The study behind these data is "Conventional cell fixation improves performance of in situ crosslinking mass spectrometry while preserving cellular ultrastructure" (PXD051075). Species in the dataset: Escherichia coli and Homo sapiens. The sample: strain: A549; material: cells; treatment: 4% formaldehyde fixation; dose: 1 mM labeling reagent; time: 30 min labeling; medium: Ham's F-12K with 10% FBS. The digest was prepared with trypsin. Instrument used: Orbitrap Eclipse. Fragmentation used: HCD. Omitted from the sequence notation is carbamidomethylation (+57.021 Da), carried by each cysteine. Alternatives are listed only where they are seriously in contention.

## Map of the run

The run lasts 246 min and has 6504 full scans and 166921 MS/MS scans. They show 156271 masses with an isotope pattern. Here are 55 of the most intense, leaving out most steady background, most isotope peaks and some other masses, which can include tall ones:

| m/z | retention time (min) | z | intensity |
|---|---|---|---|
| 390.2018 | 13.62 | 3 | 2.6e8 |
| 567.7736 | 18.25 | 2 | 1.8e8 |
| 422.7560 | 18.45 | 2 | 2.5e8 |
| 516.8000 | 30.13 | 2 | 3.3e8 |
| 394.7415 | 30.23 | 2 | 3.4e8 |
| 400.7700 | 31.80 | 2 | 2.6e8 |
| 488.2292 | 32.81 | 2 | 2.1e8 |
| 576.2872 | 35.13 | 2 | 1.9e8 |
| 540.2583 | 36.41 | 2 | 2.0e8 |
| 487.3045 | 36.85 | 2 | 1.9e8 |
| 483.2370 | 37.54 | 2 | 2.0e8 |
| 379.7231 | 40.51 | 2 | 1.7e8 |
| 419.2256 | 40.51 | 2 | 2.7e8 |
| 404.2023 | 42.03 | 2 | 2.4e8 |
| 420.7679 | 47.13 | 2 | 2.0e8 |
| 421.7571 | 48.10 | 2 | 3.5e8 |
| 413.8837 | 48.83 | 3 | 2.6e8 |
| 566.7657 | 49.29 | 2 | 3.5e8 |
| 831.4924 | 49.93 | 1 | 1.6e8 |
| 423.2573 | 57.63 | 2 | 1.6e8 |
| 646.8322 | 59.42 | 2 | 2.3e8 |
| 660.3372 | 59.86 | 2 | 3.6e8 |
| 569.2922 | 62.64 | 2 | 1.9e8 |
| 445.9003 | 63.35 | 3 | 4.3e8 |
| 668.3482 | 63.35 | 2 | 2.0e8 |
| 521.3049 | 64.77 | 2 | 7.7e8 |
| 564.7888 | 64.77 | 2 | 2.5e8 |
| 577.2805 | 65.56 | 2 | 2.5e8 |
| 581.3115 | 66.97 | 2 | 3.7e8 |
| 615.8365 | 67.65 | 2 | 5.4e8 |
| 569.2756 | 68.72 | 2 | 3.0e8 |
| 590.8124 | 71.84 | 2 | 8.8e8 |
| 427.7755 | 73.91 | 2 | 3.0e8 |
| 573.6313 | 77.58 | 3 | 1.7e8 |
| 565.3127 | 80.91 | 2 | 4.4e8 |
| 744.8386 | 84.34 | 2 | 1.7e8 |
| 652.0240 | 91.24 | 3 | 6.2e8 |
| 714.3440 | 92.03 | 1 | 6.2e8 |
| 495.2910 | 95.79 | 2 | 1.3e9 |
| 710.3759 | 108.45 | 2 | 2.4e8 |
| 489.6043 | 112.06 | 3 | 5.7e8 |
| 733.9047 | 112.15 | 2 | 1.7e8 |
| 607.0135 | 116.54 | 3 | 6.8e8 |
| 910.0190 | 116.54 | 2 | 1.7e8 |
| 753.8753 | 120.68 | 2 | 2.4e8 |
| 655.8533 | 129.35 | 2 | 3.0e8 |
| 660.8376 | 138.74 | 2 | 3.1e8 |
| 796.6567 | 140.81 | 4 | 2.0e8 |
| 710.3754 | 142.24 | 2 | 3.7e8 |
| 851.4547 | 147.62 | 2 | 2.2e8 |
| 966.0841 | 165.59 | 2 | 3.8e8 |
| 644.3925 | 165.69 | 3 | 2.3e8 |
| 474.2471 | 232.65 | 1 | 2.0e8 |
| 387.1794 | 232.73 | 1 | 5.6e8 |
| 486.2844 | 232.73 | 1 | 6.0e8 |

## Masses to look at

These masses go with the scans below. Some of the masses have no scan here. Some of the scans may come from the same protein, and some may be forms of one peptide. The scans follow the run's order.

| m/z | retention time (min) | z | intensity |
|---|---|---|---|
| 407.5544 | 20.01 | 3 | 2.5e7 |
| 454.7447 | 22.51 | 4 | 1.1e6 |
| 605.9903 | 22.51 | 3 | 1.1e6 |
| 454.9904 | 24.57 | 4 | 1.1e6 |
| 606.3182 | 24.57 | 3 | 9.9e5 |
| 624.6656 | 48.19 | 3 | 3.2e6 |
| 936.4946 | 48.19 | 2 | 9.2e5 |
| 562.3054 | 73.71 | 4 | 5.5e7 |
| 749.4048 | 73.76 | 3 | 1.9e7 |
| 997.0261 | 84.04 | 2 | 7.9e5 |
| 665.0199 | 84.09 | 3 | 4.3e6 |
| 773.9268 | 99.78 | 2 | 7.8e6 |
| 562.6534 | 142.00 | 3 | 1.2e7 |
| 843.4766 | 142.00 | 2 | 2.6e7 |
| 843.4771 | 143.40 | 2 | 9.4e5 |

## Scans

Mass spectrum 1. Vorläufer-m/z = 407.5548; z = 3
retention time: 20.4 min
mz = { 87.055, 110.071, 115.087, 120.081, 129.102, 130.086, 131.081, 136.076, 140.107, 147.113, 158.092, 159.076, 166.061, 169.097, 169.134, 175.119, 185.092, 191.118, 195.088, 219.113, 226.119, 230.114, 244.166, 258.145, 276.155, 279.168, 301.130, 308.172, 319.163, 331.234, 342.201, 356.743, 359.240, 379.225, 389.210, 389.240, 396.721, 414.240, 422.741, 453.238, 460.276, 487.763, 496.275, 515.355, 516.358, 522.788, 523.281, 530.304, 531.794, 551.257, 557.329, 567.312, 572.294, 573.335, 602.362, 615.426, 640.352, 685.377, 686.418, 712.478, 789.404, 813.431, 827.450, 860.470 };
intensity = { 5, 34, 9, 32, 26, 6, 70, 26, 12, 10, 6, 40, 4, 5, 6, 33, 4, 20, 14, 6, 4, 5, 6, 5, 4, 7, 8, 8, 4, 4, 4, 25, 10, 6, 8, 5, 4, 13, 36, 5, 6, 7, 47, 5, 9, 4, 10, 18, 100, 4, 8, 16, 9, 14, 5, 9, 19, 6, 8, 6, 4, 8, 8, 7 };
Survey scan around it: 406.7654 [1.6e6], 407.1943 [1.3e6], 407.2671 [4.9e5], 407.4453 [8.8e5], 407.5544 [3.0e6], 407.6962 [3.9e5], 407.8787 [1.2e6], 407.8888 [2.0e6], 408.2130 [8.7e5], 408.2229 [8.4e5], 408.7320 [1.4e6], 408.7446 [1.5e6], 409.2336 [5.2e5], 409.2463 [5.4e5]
What it could be:
#1 SAAFSGR[Methyl]GAQVR	fairly high, 85%
Protein: Keratin, type II cytoskeletal 7 (KRT7, P08729) (or a close relative)
Peaks accounted for: y1 = 175.119, y5 = 530.304, y7^2 = 379.225, y8^2 = 422.741, y9^2 = 496.275, y10^2 = 531.794, y11^2 = 567.312, b2 = 159.076, b3 = 230.114, y1-NH3 = 158.092, y6-NH3^2 = 342.201, y8-NH3 = 827.450, y9-NH3^2 = 487.763, y10-H2O^2 = 522.788, y10-NH3^2 = 523.281, a2 = 131.081, internal-AF-CO = 191.118, internal-AF = 219.113, immonium F = 120.081

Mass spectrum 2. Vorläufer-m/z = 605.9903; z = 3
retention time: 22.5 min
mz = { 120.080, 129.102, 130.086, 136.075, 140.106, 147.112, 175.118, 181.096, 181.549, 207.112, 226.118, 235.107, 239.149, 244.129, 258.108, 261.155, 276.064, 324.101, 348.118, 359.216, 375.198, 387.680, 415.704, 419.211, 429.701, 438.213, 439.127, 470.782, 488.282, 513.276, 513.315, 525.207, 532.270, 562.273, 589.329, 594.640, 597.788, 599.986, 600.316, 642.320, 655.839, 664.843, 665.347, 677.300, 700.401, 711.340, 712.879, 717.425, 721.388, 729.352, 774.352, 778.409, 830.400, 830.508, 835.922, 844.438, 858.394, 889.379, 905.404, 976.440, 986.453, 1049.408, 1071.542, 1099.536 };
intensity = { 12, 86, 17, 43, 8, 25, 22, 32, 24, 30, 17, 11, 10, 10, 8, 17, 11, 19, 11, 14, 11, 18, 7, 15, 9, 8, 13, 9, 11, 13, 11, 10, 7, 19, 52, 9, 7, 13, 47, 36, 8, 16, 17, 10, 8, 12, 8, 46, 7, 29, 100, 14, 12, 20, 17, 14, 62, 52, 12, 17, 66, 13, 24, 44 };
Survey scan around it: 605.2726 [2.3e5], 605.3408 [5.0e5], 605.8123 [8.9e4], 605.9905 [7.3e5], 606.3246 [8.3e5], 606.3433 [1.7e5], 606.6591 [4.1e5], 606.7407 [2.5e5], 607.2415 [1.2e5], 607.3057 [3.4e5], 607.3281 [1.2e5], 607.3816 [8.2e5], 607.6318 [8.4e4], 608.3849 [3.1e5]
What it could be:
#1 VRQEESEQIKTLNNK	high, 99%
Protein: Keratin, type II cytoskeletal 7 (KRT7, P08729) (or a close relative)
Peaks accounted for: y1 = 147.112, y2 = 261.155, y3 = 375.198, y4 = 488.282, y5 = 589.329, y6 = 717.425, y6^2 = 359.216, y7 = 830.508, b4 = 513.276, b5 = 642.320, b6 = 729.352, b7 = 858.394, b7^2 = 429.701, b8 = 986.453, b9 = 1099.536, b11^2 = 664.843, b12^2 = 721.388, b13^2 = 778.409, y1-H2O = 129.102, y1-NH3 = 130.086, y2-NH3 = 244.129, y6-NH3 = 700.401, y8-H2O^2 = 470.782, b2-NH3 = 239.149, b2-NH3^2 = 120.080, b6-H2O = 711.340, b11-H2O^2 = 655.839, a7 = 830.400, a9 = 1071.542, precursor-H2O^3 = 599.986, precursor-NH3^3 = 600.316, internal-QE = 258.108, b11^2 M+1 = 665.347
Another precursor seems to contribute: YCDPDSYHR [z=2] - y1 = 175.118, b2 = 324.101, b3 = 439.127, y4 = 562.273, y5 = 677.300, y6 = 774.352, y7 = 889.379, y8 = 1049.408

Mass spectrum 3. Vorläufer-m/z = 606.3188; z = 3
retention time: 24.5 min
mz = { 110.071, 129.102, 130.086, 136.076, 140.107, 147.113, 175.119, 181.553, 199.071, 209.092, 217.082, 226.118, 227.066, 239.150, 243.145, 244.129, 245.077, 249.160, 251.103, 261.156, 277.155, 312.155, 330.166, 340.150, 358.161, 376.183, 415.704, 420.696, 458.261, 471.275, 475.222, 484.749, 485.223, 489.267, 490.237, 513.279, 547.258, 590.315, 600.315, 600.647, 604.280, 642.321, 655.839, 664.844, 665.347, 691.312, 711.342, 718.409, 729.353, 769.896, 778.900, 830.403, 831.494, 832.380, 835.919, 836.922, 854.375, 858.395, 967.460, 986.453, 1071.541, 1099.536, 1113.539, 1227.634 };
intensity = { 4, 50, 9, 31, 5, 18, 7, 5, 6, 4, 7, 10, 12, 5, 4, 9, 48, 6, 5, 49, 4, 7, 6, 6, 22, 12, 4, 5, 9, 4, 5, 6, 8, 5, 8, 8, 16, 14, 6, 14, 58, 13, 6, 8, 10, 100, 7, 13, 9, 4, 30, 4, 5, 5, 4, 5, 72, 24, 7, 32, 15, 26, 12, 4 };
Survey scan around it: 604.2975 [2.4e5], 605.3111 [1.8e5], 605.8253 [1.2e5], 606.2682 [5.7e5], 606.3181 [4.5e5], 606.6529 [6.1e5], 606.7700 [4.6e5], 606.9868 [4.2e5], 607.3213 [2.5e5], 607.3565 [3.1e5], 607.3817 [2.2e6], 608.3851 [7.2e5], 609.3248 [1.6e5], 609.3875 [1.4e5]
Relative to scan 2, the neutral mass is about 0.99 Da heavier. Recurring here: scan 2's b5, b6, b7, b8, b9, b11^2, y1 and y2. Shifted by that mass, divided by the ion's charge: that scan's b13^2 to 778.900, y3 to 376.183, y4 to 489.267, y5 to 590.315, y6 to 718.409.
What it could be:
#1 VRQEESEQIKTLN[Deamidated]NK	high, 99%
Protein: Keratin, type II cytoskeletal 7 (KRT7, P08729) (or a close relative)
Peaks accounted for: y1 = 147.113, y2 = 261.156, y3 = 376.183, y4 = 489.267, y5 = 590.315, y6 = 718.409, y7 = 831.494, b4 = 513.279, b5 = 642.321, b6 = 729.353, b7 = 858.395, b8 = 986.453, b9 = 1099.536, b10 = 1227.634, b11^2 = 664.844, b13^2 = 778.900, b14^2 = 835.919, y1-H2O = 129.102, y1-NH3 = 130.086, y2-H2O = 243.145, y2-NH3 = 244.129, y8-H2O^2 = 471.275, b2-NH3 = 239.150, b6-H2O = 711.342, b7-H2O^2 = 420.696, b11-H2O^2 = 655.839, b13-H2O^2 = 769.896, a7 = 830.403, a9 = 1071.541, precursor-H2O^3 = 600.315, precursor-NH3^3 = 600.647, internal-TLN[Deamidated]-H2O = 312.155, internal-TLN[Deamidated] = 330.166, internal-KTLN[Deamidated] = 458.261, b11^2 M+1 = 665.347

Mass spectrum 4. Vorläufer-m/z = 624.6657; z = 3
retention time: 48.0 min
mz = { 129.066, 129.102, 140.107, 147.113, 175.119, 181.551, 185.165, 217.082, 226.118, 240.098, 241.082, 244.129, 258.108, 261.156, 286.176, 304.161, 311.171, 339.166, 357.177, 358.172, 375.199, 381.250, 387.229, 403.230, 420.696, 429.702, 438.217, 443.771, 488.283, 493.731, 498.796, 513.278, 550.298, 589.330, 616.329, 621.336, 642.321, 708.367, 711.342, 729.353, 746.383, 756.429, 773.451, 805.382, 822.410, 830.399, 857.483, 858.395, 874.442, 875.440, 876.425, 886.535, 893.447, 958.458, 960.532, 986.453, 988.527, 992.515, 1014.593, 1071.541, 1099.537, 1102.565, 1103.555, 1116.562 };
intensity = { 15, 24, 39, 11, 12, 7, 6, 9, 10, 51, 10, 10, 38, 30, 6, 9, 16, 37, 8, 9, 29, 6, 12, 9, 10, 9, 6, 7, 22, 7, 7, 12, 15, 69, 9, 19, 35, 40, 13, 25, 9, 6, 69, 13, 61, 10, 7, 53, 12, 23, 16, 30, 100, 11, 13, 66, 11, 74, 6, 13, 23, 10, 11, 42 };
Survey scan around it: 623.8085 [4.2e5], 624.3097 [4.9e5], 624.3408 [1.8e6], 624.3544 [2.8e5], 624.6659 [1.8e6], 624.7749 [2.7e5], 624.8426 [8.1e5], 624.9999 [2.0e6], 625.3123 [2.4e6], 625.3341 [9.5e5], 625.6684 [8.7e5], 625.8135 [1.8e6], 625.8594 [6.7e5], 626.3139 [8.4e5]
Compared with scan 2, the neutral mass is about 56.03 Da heavier. Recurring here: that scan's b7^2, b8, b9, y1, y2, y3, y4 and y5. Shifted by that mass, divided by the ion's charge: scan 2's y6 to 773.451, y6^2 to 387.229, y7 to 886.535.
What it could be:
#1 VRQEESEQIK[Propionyl]TLNNK	fairly high, 90%
Protein: Keratin, type II cytoskeletal 7 (KRT7, P08729) (or a close relative)
Peaks accounted for: y1 = 147.113, y2 = 261.156, y3 = 375.199, y4 = 488.283, y5 = 589.330, y6 = 773.451, y6^2 = 387.229, y7 = 886.535, y7^2 = 443.771, y8 = 1014.593, b4 = 513.278, b5 = 642.321, b6 = 729.353, b7 = 858.395, b7^2 = 429.702, b8 = 986.453, b8^2 = 493.731, b9 = 1099.537, y1-H2O = 129.102, y2-NH3 = 244.129, y3-NH3 = 358.172, y6-NH3 = 756.429, y8-H2O^2 = 498.796, b6-H2O = 711.342, b7-H2O^2 = 420.696, a7 = 830.399, a8 = 958.458, a9 = 1071.541, internal-ES = 217.082, internal-QE-H2O = 240.098, internal-QE = 258.108, internal-K[Propionyl]T = 286.176

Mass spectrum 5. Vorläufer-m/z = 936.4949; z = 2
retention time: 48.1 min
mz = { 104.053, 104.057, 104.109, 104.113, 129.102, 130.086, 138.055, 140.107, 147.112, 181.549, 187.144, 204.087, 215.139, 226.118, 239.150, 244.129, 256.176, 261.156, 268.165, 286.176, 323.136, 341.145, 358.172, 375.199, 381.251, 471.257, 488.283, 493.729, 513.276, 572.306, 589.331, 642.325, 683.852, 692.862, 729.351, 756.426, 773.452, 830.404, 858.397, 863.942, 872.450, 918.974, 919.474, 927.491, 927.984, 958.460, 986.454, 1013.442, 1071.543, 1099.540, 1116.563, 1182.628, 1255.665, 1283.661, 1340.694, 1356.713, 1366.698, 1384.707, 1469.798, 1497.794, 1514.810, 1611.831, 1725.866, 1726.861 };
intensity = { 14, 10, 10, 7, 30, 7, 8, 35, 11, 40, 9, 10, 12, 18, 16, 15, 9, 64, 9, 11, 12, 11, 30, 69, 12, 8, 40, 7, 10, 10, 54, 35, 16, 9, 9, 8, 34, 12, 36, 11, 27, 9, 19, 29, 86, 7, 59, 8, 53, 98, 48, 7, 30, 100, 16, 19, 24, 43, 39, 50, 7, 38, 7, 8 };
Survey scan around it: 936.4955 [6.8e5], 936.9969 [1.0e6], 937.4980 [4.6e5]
The same neutral mass as scan 4, at another charge and at about the same time. Shared peaks include that scan's b8^2, b9, y1, y2, y3, y4, y5 and y6.
What it could be:
#1 VRQEESEQIK[Propionyl]TLNNK	fairly high, 90%
Protein: Keratin, type II cytoskeletal 7 (KRT7, P08729) (or a close relative)
Peaks accounted for: y1 = 147.112, y2 = 261.156, y3 = 375.199, y4 = 488.283, y5 = 589.331, y6 = 773.452, b2 = 256.176, b4 = 513.276, b5 = 642.325, b6 = 729.351, b7 = 858.397, b8 = 986.454, b8^2 = 493.729, b9 = 1099.540, b10 = 1283.661, b11 = 1384.707, b11^2 = 692.862, b12 = 1497.794, b13 = 1611.831, b14 = 1725.866, y1-H2O = 129.102, y1-NH3 = 130.086, y2-NH3 = 244.129, y3-NH3 = 358.172, y4-NH3 = 471.257, y5-NH3 = 572.306, y6-NH3 = 756.426, b2-NH3 = 239.150, b11-H2O = 1366.698, b11-H2O^2 = 683.852, a7 = 830.404, a8 = 958.460, a9 = 1071.543, a10 = 1255.665, a11 = 1356.713, a12 = 1469.798, precursor-H2O^2 = 927.491, precursor-NH3^2 = 927.984, internal-TL-CO = 187.144, internal-TL = 215.139, internal-K[Propionyl]T-H2O = 268.165, internal-K[Propionyl]T = 286.176, b14 M+1 = 1726.861

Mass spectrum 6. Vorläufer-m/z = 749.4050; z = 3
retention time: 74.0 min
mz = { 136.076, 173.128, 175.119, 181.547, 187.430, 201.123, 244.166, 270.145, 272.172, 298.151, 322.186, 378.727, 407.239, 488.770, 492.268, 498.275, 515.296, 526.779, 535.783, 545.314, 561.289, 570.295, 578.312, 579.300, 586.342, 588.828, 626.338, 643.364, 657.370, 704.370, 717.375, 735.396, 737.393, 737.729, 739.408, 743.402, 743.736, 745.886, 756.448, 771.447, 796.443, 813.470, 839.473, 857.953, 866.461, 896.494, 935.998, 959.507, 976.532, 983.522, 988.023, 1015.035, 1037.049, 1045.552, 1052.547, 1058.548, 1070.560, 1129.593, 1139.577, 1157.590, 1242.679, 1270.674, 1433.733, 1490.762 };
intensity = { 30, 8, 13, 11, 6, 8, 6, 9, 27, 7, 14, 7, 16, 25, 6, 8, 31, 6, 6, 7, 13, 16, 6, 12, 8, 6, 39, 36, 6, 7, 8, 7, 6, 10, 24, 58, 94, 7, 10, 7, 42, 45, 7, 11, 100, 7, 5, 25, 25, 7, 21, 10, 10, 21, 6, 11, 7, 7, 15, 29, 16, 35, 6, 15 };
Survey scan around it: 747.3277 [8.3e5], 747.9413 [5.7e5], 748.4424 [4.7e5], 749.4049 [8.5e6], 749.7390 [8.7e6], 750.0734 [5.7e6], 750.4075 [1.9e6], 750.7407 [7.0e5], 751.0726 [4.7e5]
What it could be:
#1 LSSARPGGLGSSSLYGLGASRPR	high, 99%
Protein: Keratin, type II cytoskeletal 7 (KRT7, P08729) (or a close relative)
Peaks accounted for: y1 = 175.119, y2 = 272.172, y5 = 586.342, y6 = 643.364, y6^2 = 322.186, y7 = 756.448, y7^2 = 378.727, y8 = 813.470, y8^2 = 407.239, y9 = 976.532, y9^2 = 488.770, y10^2 = 545.314, y11^2 = 588.828, y14^2 = 704.370, b2 = 201.123, b5 = 515.296, b9 = 839.473, b10 = 896.494, b11 = 983.522, b11^2 = 492.268, b12 = 1070.560, b12^2 = 535.783, b13 = 1157.590, b13^2 = 579.300, b14 = 1270.674, b15 = 1433.733, b15^2 = 717.375, b16 = 1490.762, b16^2 = 745.886, b19^2 = 866.461, b21^2 = 988.023, y6-NH3 = 626.338, y8-NH3 = 796.443, y9-NH3 = 959.507, y19-NH3^2 = 935.998, y21-NH3^2 = 1015.035, y22-NH3^2 = 1058.548, b3-H2O = 270.145, b12-H2O = 1052.547, b12-H2O^2 = 526.779, b13-H2O = 1139.577, b13-H2O^2 = 570.295, a2 = 173.128, a13 = 1129.593, a14 = 1242.679, precursor-H2O^3 = 743.402, precursor-NH3^3 = 743.736, immonium Y = 136.076

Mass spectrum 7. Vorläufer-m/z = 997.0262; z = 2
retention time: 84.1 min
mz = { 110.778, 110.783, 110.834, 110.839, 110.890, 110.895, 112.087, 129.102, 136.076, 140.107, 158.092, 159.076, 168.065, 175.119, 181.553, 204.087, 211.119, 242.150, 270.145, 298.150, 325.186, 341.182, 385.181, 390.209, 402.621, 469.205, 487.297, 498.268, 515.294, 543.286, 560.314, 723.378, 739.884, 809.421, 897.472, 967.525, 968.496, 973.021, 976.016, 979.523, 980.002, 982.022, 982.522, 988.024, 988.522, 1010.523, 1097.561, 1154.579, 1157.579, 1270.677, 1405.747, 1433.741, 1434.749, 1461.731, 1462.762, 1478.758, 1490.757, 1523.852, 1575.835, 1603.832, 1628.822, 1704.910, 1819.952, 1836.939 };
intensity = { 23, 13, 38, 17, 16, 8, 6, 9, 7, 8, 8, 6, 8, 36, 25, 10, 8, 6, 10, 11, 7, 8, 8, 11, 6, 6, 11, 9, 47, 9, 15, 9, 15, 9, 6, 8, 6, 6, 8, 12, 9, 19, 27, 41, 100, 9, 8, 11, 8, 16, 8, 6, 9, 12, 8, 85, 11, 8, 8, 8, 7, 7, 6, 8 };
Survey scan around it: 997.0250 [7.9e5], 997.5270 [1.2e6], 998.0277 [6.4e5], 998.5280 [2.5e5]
Relative to scan 6, this peptide measures about 253.16 Da lighter. Shared peaks include scan 6's b5, b13, b14, b15, b16 and y1. Shifted by that mass: scan 6's y6 to 390.209 (y4 here), y8 to 560.314 (y6 here), y9 to 723.378 (y7 here).
What it could be:
#1 LSSARPGGLGSSSLYGLGASR	high, 99%
Protein: Keratin, type II cytoskeletal 7 (KRT7, P08729) (or a close relative)
Peaks accounted for: y1 = 175.119, y4 = 390.209, y6 = 560.314, y7 = 723.378, y10 = 1010.523, y11 = 1097.561, y12 = 1154.579, y16 = 1478.758, y16^2 = 739.884, b5 = 515.294, b13 = 1157.579, b14 = 1270.677, b15 = 1433.741, b16 = 1490.757, b17 = 1603.832, y1-NH3 = 158.092, y6-NH3 = 543.286, y16-NH3 = 1461.731, y17-NH3^2 = 809.421, b3-H2O = 270.145, b4-H2O = 341.182, b5-NH3 = 498.268, a5 = 487.297, a15 = 1405.747, a16 = 1462.762, precursor-H2O^2 = 988.024, precursor-NH3^2 = 988.522, internal-SA = 159.076, internal-LGA = 242.150, internal-PGGL = 325.186, immonium R-NH3 = 112.087, immonium Y = 136.076, b15 M+1 = 1434.749

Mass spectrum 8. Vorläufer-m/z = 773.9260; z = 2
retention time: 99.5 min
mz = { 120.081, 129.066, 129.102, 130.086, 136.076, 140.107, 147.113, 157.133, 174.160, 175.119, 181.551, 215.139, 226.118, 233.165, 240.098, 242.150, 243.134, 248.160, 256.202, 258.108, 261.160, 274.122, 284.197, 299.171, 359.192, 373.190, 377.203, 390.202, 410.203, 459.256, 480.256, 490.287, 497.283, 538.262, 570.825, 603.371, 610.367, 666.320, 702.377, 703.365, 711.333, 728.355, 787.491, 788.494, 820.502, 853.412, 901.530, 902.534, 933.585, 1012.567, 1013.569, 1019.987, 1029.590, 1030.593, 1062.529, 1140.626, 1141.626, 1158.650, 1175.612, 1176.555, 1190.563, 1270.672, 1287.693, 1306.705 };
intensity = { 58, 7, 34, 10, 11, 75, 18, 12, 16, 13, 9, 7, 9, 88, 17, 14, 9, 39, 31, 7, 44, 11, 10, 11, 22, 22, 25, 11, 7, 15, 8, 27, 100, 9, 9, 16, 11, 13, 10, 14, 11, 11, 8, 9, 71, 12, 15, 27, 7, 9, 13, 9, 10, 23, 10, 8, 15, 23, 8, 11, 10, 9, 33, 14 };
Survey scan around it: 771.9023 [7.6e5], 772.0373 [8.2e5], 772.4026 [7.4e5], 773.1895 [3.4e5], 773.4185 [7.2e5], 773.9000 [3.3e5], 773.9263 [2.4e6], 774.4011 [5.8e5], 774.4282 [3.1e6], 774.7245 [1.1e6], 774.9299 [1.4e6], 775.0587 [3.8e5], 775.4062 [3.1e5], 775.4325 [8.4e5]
What it could be:
#1 FLEQQNK[Propionyl]LLETK	fairly high, 90%
Protein: Keratin, type II cytoskeletal 7 (KRT7, P08729) (or a close relative)
Peaks accounted for: y1 = 147.113, y2 = 248.160, y3 = 377.203, y4 = 490.287, y5 = 603.371, y6 = 787.491, y7 = 901.530, y8 = 1029.590, b2 = 261.160, b3 = 390.202, y1-H2O = 129.102, y1-NH3 = 130.086, y3-H2O = 359.192, y8-NH3 = 1012.567, y9-NH3 = 1140.626, a2 = 233.165, immonium F = 120.081

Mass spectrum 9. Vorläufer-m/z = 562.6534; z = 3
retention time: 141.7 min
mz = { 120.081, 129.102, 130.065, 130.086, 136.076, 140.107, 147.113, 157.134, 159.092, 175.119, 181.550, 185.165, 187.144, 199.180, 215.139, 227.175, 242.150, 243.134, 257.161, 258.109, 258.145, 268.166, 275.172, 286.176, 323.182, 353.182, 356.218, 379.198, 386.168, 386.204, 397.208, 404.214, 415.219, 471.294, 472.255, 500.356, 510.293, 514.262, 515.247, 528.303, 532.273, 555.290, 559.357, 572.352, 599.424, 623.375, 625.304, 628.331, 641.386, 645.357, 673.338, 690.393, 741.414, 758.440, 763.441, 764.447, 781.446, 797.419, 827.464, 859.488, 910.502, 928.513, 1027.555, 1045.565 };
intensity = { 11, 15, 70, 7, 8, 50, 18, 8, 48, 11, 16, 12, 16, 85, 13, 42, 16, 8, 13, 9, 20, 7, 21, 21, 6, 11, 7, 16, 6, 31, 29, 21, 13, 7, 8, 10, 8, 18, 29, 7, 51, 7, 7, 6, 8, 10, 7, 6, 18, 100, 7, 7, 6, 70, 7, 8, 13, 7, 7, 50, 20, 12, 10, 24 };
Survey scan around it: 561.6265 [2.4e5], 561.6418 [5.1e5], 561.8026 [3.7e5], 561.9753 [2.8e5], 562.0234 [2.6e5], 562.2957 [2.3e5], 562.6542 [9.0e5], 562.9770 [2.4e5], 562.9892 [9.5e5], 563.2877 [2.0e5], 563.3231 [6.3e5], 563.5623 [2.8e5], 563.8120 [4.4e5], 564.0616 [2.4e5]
What it could be:
#1 LLETK[Propionyl]WTLLQEQK	fairly high, 90%
Protein: Keratin, type II cytoskeletal 7 (KRT7, P08729) (or a close relative)
Peaks accounted for: y1 = 147.113, y2 = 275.172, y3 = 404.214, y4 = 532.273, y5 = 645.357, y5^2 = 323.182, y6 = 758.440, y7 = 859.488, y8 = 1045.565, b2 = 227.175, b3 = 356.218, b5 = 641.386, b6 = 827.464, b7 = 928.513, y1-H2O = 129.102, y1-NH3 = 130.086, y2-H2O = 257.161, y2-NH3 = 258.145, y3-H2O = 386.204, y4-H2O = 514.262, y4-NH3 = 515.247, y5-NH3 = 628.331, y6-NH3 = 741.414, y8-H2O = 1027.555, b5-H2O = 623.375, b7-H2O = 910.502, a2 = 199.180, internal-TL-CO = 187.144, internal-TL = 215.139, internal-LQ = 242.150, internal-LE = 243.134, internal-QE = 258.109, internal-TK[Propionyl]-H2O = 268.166, internal-TK[Propionyl] = 286.176, internal-QEQ = 386.168, internal-ETK[Propionyl]-H2O = 397.208, internal-ETK[Propionyl] = 415.219, internal-TK[Propionyl]W = 472.255, internal-LETK[Propionyl] = 528.303, immonium W = 159.092

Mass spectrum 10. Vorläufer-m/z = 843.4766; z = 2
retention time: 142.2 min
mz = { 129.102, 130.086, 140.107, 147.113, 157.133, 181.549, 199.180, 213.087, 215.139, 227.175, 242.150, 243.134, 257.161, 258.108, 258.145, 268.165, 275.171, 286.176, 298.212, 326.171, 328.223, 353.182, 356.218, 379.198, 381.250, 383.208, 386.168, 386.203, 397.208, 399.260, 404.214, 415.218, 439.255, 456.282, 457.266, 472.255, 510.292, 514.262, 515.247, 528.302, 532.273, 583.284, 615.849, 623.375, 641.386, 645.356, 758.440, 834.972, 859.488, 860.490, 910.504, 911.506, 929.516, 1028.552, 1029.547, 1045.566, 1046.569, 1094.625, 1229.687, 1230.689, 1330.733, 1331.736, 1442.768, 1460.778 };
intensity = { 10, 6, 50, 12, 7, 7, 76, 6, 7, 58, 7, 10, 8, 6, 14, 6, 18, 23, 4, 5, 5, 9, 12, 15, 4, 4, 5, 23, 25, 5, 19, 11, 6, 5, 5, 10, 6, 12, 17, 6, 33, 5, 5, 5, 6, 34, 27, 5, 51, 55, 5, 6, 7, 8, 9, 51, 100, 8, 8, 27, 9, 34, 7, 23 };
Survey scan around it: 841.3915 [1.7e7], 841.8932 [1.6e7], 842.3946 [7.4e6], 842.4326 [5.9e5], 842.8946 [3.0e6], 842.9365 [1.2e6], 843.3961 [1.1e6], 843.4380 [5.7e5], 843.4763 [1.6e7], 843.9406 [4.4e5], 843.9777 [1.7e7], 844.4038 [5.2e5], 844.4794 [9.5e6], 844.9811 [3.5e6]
Same neutral mass as scan 9, in a different charge state. Shared peaks include that scan's y1, y2, y3, y4, y5, y6, y7 and y8.
What it could be:
#1 LLETK[Propionyl]WTLLQEQK	fairly high, 90%
Protein: Keratin, type II cytoskeletal 7 (KRT7, P08729) (or a close relative)
Peaks accounted for: y1 = 147.113, y2 = 275.171, y3 = 404.214, y4 = 532.273, y5 = 645.356, y6 = 758.440, y7 = 859.488, y8 = 1045.566, y9 = 1229.687, y10 = 1330.733, b2 = 227.175, b3 = 356.218, b4 = 457.266, b5 = 641.386, y1-H2O = 129.102, y1-NH3 = 130.086, y2-H2O = 257.161, y2-NH3 = 258.145, y3-H2O = 386.203, y4-H2O = 514.262, y4-NH3 = 515.247, b4-H2O = 439.255, b5-H2O = 623.375, b7-H2O = 910.504, a2 = 199.180, a3 = 328.223, internal-TL = 215.139, internal-LQ = 242.150, internal-LE = 243.134, internal-QE = 258.108, internal-TK[Propionyl]-H2O = 268.165, internal-TK[Propionyl] = 286.176, internal-QEQ = 386.168, internal-ETK[Propionyl]-H2O = 397.208, internal-ETK[Propionyl] = 415.218, internal-TLLQ = 456.282, internal-TK[Propionyl]W = 472.255, internal-LETK[Propionyl] = 528.302, y7 M+1 = 860.490, b7-H2O M+1 = 911.506

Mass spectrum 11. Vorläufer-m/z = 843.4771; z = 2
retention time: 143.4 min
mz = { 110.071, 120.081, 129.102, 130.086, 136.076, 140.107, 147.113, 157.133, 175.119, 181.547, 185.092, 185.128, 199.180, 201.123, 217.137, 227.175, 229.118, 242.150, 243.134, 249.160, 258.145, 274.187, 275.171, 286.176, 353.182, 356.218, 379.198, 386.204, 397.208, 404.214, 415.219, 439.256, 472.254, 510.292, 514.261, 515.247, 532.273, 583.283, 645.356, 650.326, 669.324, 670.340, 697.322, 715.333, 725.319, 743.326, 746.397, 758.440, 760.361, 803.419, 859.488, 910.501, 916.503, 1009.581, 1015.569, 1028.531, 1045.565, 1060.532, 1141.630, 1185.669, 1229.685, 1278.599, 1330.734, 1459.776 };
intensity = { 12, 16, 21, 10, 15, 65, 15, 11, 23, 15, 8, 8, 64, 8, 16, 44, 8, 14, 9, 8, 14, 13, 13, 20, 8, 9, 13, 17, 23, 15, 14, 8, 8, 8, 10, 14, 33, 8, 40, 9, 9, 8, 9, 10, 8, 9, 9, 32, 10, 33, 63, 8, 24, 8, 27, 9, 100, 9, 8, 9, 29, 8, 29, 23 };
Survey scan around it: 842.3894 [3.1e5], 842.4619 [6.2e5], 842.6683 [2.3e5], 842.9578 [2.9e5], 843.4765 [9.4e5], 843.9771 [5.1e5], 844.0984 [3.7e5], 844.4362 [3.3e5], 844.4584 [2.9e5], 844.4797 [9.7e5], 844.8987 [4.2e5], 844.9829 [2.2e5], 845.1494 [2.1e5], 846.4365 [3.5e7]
The same precursor as scan 10. Shared peaks include that scan's y3, y4, y5, y6, y7, y8, y9 and y10.
What it could be:
#1 LLETK[Propionyl]WTLLQEQK	fairly high, 90%
Protein: Keratin, type II cytoskeletal 7 (KRT7, P08729) (or a close relative)
Peaks accounted for: y1 = 147.113, y2 = 275.171, y3 = 404.214, y4 = 532.273, y5 = 645.356, y6 = 758.440, y7 = 859.488, y8 = 1045.565, y9 = 1229.685, y10 = 1330.734, y11 = 1459.776, b2 = 227.175, b3 = 356.218, y1-H2O = 129.102, y1-NH3 = 130.086, y2-NH3 = 258.145, y3-H2O = 386.204, y4-H2O = 514.261, y4-NH3 = 515.247, y8-NH3 = 1028.531, b4-H2O = 439.256, b7-H2O = 910.501, a2 = 199.180, internal-LQ = 242.150, internal-LE = 243.134, internal-TK[Propionyl] = 286.176, internal-ETK[Propionyl]-H2O = 397.208, internal-ETK[Propionyl] = 415.219, internal-TK[Propionyl]W = 472.254

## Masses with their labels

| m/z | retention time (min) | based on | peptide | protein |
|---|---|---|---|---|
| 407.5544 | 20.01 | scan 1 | SAAFSGR[Methyl]GAQVR | KRT7 (or a close relative) |
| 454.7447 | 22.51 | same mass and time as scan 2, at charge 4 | VRQEESEQIKTLNNK | KRT7 (or a close relative) |
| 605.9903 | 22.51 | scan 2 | VRQEESEQIKTLNNK | KRT7 (or a close relative) |
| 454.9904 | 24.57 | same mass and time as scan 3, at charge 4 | VRQEESEQIKTLN[Deamidated]NK | KRT7 (or a close relative) |
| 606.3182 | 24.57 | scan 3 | VRQEESEQIKTLN[Deamidated]NK | KRT7 (or a close relative) |
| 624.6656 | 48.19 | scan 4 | VRQEESEQIK[Propionyl]TLNNK | KRT7 (or a close relative) |
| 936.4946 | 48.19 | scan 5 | VRQEESEQIK[Propionyl]TLNNK | KRT7 (or a close relative) |
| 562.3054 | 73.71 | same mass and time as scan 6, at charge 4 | LSSARPGGLGSSSLYGLGASRPR | KRT7 (or a close relative) |
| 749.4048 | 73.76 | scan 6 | LSSARPGGLGSSSLYGLGASRPR | KRT7 (or a close relative) |
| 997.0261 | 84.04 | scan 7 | LSSARPGGLGSSSLYGLGASR | KRT7 (or a close relative) |
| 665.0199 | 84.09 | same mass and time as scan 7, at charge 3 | LSSARPGGLGSSSLYGLGASR | KRT7 (or a close relative) |
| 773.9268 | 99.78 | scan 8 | FLEQQNK[Propionyl]LLETK | KRT7 (or a close relative) |
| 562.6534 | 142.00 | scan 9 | LLETK[Propionyl]WTLLQEQK | KRT7 (or a close relative) |
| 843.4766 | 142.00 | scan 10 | LLETK[Propionyl]WTLLQEQK | KRT7 (or a close relative) |
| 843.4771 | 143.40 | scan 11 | LLETK[Propionyl]WTLLQEQK | KRT7 (or a close relative) |

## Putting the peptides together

- Scans 1, 2, 3, 4, 5, 6, 7, 8, 9, 10 and 11: 6 peptides of Keratin, type II cytoskeletal 7 (KRT7, P08729). These scans cover residues 14-48, 87-101 and 111-130 of its 469 residues. 1 of the peptides could also come from a close relative.